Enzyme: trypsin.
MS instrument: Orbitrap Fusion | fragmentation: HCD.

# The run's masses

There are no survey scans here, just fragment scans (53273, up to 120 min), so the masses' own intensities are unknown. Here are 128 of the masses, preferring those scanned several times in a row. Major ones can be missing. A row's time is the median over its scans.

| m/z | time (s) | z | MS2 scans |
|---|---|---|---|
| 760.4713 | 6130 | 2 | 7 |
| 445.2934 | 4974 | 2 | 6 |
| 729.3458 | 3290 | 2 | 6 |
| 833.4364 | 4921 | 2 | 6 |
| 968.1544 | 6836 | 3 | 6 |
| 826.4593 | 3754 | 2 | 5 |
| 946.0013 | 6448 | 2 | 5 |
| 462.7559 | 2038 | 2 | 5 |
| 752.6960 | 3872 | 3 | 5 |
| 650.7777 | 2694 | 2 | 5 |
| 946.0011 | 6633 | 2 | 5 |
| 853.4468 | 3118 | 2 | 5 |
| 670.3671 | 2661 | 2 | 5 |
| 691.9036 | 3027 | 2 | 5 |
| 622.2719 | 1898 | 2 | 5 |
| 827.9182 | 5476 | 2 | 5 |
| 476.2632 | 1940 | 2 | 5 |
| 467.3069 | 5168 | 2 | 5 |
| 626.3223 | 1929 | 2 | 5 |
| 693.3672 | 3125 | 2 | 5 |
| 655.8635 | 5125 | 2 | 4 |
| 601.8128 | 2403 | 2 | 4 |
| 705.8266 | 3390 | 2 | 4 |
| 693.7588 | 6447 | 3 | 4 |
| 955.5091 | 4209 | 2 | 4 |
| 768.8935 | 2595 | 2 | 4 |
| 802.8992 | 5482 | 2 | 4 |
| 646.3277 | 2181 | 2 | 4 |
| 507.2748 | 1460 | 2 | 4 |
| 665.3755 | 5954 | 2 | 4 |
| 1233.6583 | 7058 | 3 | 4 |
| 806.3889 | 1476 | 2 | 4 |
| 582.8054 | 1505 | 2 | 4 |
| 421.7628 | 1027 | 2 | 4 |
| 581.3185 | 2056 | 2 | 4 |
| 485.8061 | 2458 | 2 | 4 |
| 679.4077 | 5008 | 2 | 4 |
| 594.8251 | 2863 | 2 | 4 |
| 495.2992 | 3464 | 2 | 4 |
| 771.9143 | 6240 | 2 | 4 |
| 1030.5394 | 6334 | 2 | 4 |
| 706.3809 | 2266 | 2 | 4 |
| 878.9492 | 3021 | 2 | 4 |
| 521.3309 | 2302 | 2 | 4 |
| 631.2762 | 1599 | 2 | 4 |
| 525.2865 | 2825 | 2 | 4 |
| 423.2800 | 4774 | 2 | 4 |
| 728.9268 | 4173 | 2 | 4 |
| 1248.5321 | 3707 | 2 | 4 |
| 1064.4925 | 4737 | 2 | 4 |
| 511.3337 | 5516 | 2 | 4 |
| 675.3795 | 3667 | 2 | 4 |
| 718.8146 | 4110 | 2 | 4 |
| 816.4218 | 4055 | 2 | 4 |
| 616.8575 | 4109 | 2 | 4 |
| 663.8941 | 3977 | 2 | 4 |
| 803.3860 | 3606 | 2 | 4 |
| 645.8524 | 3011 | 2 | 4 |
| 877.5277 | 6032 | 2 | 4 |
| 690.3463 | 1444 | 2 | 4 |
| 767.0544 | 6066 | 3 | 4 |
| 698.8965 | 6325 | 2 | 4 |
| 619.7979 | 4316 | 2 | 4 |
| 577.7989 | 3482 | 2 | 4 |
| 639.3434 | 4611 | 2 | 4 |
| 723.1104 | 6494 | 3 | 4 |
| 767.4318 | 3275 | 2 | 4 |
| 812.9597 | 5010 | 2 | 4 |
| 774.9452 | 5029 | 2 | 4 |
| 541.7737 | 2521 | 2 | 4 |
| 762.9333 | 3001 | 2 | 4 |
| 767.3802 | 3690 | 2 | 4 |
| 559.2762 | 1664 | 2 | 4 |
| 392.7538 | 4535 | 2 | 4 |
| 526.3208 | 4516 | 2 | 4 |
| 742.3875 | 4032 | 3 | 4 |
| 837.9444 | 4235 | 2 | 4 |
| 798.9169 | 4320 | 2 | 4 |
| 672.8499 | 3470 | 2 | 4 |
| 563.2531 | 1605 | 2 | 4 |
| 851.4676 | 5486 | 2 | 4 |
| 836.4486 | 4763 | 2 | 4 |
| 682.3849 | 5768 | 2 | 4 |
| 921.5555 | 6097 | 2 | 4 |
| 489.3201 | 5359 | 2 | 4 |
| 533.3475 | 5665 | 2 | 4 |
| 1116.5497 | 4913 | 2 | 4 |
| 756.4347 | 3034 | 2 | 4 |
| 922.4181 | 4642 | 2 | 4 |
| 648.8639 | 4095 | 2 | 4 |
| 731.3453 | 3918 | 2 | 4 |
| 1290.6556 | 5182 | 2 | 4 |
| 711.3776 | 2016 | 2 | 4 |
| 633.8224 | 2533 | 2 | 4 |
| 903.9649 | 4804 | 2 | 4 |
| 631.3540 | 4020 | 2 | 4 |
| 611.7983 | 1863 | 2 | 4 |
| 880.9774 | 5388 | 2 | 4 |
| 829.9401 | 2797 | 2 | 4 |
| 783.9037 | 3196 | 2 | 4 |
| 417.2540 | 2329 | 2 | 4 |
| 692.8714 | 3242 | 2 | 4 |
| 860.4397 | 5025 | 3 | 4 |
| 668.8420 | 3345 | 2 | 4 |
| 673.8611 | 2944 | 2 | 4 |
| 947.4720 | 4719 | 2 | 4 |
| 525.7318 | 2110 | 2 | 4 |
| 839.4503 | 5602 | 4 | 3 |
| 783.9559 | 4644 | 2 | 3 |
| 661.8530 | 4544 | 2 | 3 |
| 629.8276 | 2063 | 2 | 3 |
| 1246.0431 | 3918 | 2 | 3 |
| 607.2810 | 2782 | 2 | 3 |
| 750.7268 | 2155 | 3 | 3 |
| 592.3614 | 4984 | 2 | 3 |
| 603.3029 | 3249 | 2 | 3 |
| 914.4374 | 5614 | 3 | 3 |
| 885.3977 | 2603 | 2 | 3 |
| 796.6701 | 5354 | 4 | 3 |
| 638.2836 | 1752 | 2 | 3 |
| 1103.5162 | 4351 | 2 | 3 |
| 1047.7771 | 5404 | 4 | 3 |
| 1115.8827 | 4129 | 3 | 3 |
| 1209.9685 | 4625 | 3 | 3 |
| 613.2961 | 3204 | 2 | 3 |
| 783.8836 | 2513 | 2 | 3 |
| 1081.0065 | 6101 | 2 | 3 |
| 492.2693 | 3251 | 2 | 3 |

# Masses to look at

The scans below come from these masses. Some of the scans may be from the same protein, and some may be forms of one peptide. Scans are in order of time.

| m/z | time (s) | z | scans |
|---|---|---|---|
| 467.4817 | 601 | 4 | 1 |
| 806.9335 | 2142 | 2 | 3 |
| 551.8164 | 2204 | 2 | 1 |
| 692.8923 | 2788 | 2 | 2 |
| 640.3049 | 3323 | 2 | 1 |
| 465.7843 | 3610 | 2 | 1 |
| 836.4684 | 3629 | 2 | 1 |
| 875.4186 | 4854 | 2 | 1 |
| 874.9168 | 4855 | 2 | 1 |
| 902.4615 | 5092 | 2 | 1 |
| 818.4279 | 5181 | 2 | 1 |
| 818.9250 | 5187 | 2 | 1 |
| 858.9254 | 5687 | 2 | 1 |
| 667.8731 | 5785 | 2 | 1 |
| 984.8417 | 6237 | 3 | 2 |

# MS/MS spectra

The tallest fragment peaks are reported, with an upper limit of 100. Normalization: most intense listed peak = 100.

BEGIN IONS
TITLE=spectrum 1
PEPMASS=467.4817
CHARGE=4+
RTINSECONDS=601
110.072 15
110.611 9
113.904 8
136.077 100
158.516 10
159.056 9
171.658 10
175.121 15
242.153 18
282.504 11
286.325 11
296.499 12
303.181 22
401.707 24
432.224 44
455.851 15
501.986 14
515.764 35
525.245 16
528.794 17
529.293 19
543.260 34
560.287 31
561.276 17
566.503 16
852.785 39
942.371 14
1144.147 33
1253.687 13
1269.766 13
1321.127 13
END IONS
Peptide: IQHHASQIDNYQEQR - near certain
Identified fragments: 110.072 is Imm-H; 136.077 is Imm-Y; 175.121 is y1; 242.153 is b2; 303.181 is y2; 401.707 is b7 2+; 432.224 is y3; 515.764 is b9 2+; 543.260 is y4-NH3; 560.287 is y4

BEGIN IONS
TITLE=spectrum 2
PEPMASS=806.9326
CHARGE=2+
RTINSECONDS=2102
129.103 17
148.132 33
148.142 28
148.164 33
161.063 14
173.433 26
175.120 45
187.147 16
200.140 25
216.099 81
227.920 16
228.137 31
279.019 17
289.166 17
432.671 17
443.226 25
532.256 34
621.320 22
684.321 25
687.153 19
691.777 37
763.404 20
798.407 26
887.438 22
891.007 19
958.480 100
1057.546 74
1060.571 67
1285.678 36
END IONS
Peptide: TNINLVAQNINENR - near certain
Identified fragments: 175.120 is y1; 200.140 is internal NI-CO; 216.099 is b2; 228.137 is internal NI; 289.166 is y2; 443.226 is b4; 532.256 is y4; 798.407 is precursor-NH3 2+; 887.438 is y7; 958.480 is y8; 1057.546 is y9

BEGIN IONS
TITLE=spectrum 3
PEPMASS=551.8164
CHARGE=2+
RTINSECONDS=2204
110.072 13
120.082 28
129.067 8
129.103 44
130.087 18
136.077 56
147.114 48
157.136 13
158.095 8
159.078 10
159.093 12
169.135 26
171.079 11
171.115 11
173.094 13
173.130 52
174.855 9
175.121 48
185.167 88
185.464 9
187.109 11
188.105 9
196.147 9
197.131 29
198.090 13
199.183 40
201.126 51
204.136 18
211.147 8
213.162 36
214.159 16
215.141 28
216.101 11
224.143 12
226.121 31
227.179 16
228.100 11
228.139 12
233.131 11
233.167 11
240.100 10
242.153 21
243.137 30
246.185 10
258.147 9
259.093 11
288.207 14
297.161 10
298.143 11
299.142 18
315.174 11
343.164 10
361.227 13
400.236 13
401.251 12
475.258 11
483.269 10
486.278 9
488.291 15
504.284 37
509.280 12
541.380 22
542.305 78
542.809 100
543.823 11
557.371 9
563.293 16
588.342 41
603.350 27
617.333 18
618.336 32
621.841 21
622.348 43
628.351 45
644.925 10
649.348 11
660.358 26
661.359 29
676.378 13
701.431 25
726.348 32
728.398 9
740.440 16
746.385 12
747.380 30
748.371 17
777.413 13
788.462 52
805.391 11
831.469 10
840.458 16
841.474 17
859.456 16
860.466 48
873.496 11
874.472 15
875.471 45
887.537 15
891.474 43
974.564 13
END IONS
Peptide: QSVSINDIVK - near certain
Identified fragments: 129.103 is y1-H2O; 130.087 is y1-NH3; 147.114 is y1; 188.105 is a2; 198.090 is b2-H2O; 216.101 is b2; 246.185 is y2; 297.161 is b3-H2O; 298.143 is b3-NH3; 315.174 is b3; 542.809 is precursor-H2O 2+; 588.342 is y5; 701.431 is y6; 726.348 is b7-H2O; 788.462 is y7; 887.537 is y8; 974.564 is y9

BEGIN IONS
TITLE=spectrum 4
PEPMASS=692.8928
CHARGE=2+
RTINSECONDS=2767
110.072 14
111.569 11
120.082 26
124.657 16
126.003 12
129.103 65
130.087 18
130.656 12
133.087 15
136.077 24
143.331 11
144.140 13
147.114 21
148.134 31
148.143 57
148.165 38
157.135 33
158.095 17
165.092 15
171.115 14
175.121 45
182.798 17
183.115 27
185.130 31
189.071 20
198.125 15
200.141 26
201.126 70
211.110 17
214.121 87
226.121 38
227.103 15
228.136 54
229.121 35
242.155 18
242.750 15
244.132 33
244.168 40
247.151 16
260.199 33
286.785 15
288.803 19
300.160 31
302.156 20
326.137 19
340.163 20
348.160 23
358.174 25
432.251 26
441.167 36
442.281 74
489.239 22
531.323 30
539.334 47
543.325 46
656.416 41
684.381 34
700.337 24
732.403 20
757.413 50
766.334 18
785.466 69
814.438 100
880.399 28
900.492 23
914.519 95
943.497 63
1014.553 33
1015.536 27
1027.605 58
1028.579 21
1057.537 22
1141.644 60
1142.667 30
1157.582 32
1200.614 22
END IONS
Peptide: DKNIEFVPIGPR - near certain
Identified fragments: 120.082 is Imm-F; 158.095 is y1-NH3; 175.121 is y1; 226.121 is b2-H2O; 227.103 is b2-NH3; 244.132 is b2; 340.163 is b3-H2O; 358.174 is b3; 442.281 is y4; 539.334 is y5; 684.381 is precursor-NH3 2+; 785.466 is y7; 914.519 is y8; 943.497 is b8; 1027.605 is y9; 1141.644 is y10
Apparently also in the isolation window: EVDDLGPEVGDIK, 2+, precursor 693.35. Ions: 147.114 is y1; 229.121 is b2; 260.199 is y2; 432.251 is y4; 757.413 is y7; 814.438 is y8; 1157.582 is y11

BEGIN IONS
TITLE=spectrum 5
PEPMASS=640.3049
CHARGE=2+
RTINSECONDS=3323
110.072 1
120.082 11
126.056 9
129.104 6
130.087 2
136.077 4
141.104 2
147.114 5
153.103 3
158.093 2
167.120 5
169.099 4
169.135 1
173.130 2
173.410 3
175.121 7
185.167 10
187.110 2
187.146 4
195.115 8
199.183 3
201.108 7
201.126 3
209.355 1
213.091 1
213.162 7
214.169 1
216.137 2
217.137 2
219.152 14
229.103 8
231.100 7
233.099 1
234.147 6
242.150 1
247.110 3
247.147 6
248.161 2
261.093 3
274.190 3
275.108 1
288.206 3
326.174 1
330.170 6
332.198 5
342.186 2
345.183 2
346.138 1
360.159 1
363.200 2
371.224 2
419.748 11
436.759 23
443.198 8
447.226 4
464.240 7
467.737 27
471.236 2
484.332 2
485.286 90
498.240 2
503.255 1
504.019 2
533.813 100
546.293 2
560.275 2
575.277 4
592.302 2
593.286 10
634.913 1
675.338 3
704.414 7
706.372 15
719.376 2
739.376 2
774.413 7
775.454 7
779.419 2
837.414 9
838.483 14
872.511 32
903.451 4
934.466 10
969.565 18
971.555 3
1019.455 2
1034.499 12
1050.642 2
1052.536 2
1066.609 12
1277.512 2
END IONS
Peptide: [-17.0265]-QYAPMIETESK - near certain
Identified fragments: 129.104 is y1-H2O; 130.087 is y1-NH3; 136.077 is Imm-Y; 147.114 is y1; 216.137 is y2-H2O; 234.147 is y2; 247.110 is a2; 275.108 is b2; 345.183 is y3-H2O; 443.198 is b4; 464.240 is y4; 467.737 is y8 2+; 503.255 is y9 2+; 575.277 is y5-H2O; 593.286 is y5; 706.372 is y6; 837.414 is y7; 934.466 is y8
Apparently also in the isolation window: VLPPPAGYVPIR, 2+, precursor 639.89. Ions: 175.121 is y1; 213.162 is b2; 288.206 is y2; 484.332 is y4; 704.414 is y6; 775.454 is y7; 872.511 is y8; 969.565 is y9

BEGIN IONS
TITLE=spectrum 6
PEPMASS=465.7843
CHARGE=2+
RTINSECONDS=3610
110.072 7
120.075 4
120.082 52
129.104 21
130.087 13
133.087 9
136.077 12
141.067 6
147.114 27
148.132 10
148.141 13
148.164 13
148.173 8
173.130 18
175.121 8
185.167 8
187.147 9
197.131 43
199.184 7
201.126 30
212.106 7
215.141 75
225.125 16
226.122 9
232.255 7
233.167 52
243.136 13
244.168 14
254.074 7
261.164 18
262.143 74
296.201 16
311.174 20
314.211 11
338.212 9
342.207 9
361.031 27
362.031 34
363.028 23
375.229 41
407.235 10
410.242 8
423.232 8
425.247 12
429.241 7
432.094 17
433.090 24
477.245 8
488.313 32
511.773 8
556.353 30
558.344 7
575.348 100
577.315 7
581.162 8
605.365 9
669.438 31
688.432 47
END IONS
Peptide: ELLSLIDK - near certain
Identified fragments: 129.104 is y1-H2O; 130.087 is y1-NH3; 147.114 is y1; 215.141 is a2; 225.125 is b2-H2O; 243.136 is b2; 262.143 is y2; 296.201 is internal LLS-H2O; 314.211 is internal LLS; 338.212 is b3-H2O; 342.207 is internal LID; 375.229 is y3; 425.247 is b4-H2O; 429.241 is internal SLID; 488.313 is y4; 575.348 is y5; 688.432 is y6

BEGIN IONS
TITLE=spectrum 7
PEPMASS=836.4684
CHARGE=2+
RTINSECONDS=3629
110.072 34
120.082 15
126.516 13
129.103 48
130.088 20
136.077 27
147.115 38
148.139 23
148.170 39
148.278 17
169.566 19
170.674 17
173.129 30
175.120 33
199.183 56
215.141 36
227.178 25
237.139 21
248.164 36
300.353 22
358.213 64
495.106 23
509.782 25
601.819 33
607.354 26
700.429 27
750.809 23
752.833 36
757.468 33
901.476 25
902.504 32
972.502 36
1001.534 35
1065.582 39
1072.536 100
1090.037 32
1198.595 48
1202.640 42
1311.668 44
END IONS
Peptide: LIGSVHYMAPEILTK - near certain
Identified fragments: 110.072 is Imm-H; 129.103 is y1-H2O; 130.088 is y1-NH3; 136.077 is Imm-Y; 147.115 is y1; 199.183 is a2; 215.141 is internal LT; 227.178 is b2; 248.164 is y2; 601.819 is y10 2+; 607.354 is b6; 700.429 is y6; 901.476 is b8; 902.504 is y8; 972.502 is b9; 1065.582 is y9; 1198.595 is b11; 1202.640 is y10; 1311.668 is b12

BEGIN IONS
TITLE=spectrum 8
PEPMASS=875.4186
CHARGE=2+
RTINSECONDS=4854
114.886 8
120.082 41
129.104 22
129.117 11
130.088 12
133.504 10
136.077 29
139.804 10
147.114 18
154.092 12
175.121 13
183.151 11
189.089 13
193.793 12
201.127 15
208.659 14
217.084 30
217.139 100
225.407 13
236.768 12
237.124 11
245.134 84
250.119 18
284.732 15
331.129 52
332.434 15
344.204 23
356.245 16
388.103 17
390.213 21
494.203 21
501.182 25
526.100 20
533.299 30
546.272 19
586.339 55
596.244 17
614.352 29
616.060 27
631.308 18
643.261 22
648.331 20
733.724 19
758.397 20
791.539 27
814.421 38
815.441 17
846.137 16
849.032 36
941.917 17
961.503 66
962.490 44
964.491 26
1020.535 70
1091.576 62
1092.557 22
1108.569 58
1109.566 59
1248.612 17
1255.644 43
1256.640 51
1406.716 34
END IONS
Peptide: SENYFFFNNPVNTR at M+1 - near certain
Identified fragments: 120.082 is Imm-F; 136.077 is Imm-Y; 175.121 is y1; 189.089 is a2; 217.084 is b2; 331.129 is b3; 390.213 is y3; 546.272 is y9-NH3 2+; 586.339 is y5; 814.421 is y7; 961.503 is y8; 1108.569 is y9; 1109.566 is y9 isotope; 1255.644 is y10; 1256.640 is y10 isotope

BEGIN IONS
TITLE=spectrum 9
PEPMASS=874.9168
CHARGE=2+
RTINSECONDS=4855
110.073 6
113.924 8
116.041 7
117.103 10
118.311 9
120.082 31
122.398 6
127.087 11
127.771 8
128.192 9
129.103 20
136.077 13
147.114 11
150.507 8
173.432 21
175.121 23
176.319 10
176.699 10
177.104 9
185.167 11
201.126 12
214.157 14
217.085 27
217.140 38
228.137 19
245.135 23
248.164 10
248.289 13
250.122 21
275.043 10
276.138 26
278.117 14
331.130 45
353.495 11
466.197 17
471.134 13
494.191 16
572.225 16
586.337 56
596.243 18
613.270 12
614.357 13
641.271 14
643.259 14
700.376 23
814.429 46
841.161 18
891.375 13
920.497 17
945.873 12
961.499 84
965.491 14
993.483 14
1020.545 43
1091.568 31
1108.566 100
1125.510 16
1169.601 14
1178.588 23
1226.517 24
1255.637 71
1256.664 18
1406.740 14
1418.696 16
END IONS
Peptide: SENYFFFNNPVNTR - near certain
Identified fragments: 120.082 is Imm-F; 136.077 is Imm-Y; 175.121 is y1; 217.085 is b2; 250.122 is internal NY-CO; 278.117 is internal NY; 331.130 is b3; 466.197 is a4; 494.191 is b4; 586.337 is y5; 613.270 is a5; 641.271 is b5; 700.376 is y6; 814.429 is y7; 961.499 is y8; 1108.566 is y9; 1255.637 is y10; 1418.696 is y11

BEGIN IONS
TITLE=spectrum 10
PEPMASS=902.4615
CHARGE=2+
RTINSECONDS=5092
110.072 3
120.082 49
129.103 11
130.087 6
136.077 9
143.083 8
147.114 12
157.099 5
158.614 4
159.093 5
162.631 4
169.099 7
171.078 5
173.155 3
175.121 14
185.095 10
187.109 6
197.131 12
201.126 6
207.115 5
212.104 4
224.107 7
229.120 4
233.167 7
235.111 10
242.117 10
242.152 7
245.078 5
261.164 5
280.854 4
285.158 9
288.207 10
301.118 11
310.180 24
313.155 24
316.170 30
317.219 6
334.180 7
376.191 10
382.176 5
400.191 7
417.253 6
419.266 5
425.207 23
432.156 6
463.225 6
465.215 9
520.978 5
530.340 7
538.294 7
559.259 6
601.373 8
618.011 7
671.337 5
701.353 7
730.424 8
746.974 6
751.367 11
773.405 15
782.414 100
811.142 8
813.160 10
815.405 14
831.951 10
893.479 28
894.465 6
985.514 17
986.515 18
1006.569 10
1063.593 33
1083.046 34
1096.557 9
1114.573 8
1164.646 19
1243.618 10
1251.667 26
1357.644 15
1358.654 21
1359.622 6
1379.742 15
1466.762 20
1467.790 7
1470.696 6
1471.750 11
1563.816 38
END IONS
Peptide: VSFLDEQGINYIDYK - very likely
Identified fragments: 120.082 is Imm-F; 129.103 is y1-H2O; 130.087 is y1-NH3; 136.077 is Imm-Y; 147.114 is y1; 169.099 is b2-H2O; 187.109 is b2; 285.158 is internal GIN; 310.180 is y2; 316.170 is b3-H2O; 334.180 is b3; 376.191 is internal FLD; 425.207 is y3; 463.225 is internal SFLD; 538.294 is y4; 701.353 is y5; 815.405 is y6; 985.514 is y8; 986.515 is y8 isotope; 1096.557 is y9-NH3; 1357.644 is y11; 1358.654 is y11 isotope
Apparently also in the isolation window: AAVPSGASTGIYEALELR, 2+, precursor 902.99. Ions: 143.083 is b2; 175.121 is y1; 242.152 is b3; 288.207 is y2; 417.253 is y3; 601.373 is y5; 893.479 is y7; 1006.569 is y8; 1063.593 is y9; 1251.667 is y11; 1466.762 is y14; 1563.816 is y15

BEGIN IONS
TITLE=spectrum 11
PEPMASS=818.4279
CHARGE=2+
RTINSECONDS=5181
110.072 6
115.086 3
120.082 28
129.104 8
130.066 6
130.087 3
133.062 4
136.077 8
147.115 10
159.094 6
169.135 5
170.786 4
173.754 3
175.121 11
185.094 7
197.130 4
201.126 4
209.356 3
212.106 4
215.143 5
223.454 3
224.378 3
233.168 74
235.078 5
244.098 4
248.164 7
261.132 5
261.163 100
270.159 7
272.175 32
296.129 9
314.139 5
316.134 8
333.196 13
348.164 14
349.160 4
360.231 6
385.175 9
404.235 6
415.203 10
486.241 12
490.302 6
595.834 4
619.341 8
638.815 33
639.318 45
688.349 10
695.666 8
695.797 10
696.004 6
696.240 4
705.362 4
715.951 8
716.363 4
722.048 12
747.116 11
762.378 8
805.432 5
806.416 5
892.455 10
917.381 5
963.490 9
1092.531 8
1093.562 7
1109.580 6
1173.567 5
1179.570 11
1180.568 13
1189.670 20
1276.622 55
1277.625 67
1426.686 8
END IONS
Peptide: FLVPSEASWEEITK - near certain
Identified fragments: 120.082 is Imm-F; 129.104 is y1-H2O; 130.087 is y1-NH3; 147.115 is y1; 159.094 is Imm-W; 169.135 is internal VP-CO; 185.094 is internal PS; 197.130 is internal VP; 215.143 is internal IT; 233.168 is a2; 248.164 is y2; 261.163 is b2; 296.129 is internal PSE-H2O; 314.139 is internal PSE; 316.134 is internal WE; 360.231 is b3; 385.175 is internal PSEA; 619.341 is y5; 638.815 is y11 2+; 639.318 is y11 2+ isotope; 688.349 is y12 2+; 892.455 is y7; 963.490 is y8; 1092.531 is y9; 1179.570 is y10; 1180.568 is y10 isotope; 1276.622 is y11; 1277.625 is y11 isotope

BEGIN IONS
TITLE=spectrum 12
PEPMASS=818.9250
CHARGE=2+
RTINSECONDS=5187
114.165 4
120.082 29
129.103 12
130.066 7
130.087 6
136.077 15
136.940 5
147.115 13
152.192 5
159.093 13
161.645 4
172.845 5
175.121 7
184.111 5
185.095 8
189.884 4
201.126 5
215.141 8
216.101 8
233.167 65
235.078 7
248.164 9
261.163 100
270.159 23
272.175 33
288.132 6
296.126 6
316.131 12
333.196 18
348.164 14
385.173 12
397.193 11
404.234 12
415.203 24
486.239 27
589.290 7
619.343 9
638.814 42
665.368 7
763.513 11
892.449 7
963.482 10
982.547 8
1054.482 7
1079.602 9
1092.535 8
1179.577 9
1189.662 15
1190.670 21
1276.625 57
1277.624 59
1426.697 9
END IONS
Peptide: FLVPSEASWEEITK at M+1 - near certain
Identified fragments: 120.082 is Imm-F; 129.103 is y1-H2O; 130.087 is y1-NH3; 147.115 is y1; 159.093 is Imm-W; 185.095 is internal PS; 215.141 is internal IT; 233.167 is a2; 248.164 is y2; 261.163 is b2; 316.131 is internal WE; 619.343 is y5; 638.814 is y11 2+; 892.449 is y7; 963.482 is y8; 1092.535 is y9; 1179.577 is y10; 1276.625 is y11; 1277.624 is y11 isotope

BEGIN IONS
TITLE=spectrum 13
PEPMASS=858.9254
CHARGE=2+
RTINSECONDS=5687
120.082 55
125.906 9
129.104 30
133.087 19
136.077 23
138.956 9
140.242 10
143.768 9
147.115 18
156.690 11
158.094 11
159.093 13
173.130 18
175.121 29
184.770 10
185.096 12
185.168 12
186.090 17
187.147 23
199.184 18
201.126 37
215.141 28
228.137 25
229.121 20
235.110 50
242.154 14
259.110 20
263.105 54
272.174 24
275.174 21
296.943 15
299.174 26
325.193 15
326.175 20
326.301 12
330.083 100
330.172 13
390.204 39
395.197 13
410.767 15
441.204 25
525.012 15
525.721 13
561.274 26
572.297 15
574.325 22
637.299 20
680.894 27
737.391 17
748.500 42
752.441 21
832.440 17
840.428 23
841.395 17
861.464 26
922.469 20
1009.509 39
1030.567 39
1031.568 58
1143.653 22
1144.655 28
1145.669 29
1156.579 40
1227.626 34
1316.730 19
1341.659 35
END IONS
Peptide: DFINAFSNAYALN[+0.9840]GAK - near certain
Identified fragments: 120.082 is Imm-F; 129.104 is y1-H2O; 136.077 is Imm-Y; 147.115 is y1; 201.126 is y2-NH3; 235.110 is a2; 263.105 is b2; 275.174 is y3; 299.174 is internal INA; 390.204 is y4; 561.274 is b5; 574.325 is y6; 737.391 is y7; 922.469 is y9; 1009.509 is y10; 1156.579 is y11; 1227.626 is y12; 1341.659 is y13

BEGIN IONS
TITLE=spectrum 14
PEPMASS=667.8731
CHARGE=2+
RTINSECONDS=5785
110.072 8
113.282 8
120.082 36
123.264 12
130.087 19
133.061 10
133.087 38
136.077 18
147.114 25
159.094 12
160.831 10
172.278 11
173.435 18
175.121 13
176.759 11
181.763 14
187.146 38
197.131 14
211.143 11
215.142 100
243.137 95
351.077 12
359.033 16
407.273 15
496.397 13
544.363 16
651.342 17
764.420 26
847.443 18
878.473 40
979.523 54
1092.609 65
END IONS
Peptide: LELTNLDEFLK - near certain
Identified fragments: 120.082 is Imm-F; 130.087 is y1-NH3; 147.114 is y1; 215.142 is a2; 243.137 is b2; 407.273 is y3; 651.342 is y5; 878.473 is y7; 979.523 is y8; 1092.609 is y9

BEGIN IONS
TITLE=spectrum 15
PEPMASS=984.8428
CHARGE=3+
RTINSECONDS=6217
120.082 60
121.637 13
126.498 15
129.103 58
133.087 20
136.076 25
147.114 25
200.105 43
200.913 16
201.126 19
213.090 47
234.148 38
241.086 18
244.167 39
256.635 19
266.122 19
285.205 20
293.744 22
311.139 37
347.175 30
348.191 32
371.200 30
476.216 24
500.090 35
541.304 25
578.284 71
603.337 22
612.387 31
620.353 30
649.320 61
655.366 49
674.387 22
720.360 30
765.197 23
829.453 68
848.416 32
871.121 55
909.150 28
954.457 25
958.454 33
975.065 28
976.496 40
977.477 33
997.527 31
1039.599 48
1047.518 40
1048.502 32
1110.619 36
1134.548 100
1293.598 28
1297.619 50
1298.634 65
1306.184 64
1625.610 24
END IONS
Peptide: VKLEQIEQAAQAFAQYSAQQAATENSK - near certain
Identified fragments: 120.082 is Imm-F; 129.103 is y1-H2O; 136.076 is Imm-Y; 147.114 is y1; 234.148 is y2; 347.175 is internal QAF; 348.191 is y3; 371.200 is internal LEQ; 578.284 is y5; 649.320 is y6; 655.366 is b12 2+; 720.360 is y7; 848.416 is y8; 1039.599 is b9; 1047.518 is y10; 1048.502 is y20-NH3 2+; 1110.619 is b10; 1134.548 is y11; 1297.619 is y12; 1298.634 is y12 isotope

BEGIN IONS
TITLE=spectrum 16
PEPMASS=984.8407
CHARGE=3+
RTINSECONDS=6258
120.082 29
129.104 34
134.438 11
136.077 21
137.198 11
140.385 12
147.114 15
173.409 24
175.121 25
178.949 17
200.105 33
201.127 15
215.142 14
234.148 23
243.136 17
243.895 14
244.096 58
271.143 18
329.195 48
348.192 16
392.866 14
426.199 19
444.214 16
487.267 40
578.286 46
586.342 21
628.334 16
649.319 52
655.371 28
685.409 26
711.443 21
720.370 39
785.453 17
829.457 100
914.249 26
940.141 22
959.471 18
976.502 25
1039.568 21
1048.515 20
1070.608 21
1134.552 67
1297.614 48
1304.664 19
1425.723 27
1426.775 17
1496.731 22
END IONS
Same precursor as scan 15. Shared peaks include scan 15's y1, y2, y3, y5, y6, y7, y11 and y12.
Peptide: VKLEQIEQAAQAFAQYSAQQAATENSK - very likely
Identified fragments: 120.082 is Imm-F; 129.104 is y1-H2O; 136.077 is Imm-Y; 147.114 is y1; 234.148 is y2; 271.143 is internal QAA; 348.192 is y3; 578.286 is y5; 649.319 is y6; 655.371 is b12 2+; 711.443 is b6; 720.370 is y7; 1048.515 is y20-NH3 2+; 1134.552 is y11; 1297.614 is y12; 1496.731 is y14

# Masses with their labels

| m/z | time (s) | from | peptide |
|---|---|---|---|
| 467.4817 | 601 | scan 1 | IQHHASQIDNYQEQR |
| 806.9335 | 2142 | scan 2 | TNINLVAQNINENR |
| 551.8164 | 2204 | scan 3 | QSVSINDIVK |
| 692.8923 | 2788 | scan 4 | DKNIEFVPIGPR |
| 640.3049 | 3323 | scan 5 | [-17.0265]-QYAPMIETESK |
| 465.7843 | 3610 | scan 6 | ELLSLIDK |
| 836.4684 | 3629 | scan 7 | LIGSVHYMAPEILTK |
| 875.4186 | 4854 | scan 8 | SENYFFFNNPVNTR at M+1 |
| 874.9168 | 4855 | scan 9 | SENYFFFNNPVNTR |
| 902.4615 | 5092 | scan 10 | VSFLDEQGINYIDYK |
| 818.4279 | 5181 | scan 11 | FLVPSEASWEEITK |
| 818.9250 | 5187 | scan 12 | FLVPSEASWEEITK at M+1 |
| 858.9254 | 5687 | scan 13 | DFINAFSNAYALN[+0.9840]GAK |
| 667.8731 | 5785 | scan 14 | LELTNLDEFLK |
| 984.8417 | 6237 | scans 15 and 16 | VKLEQIEQAAQAFAQYSAQQAATENSK |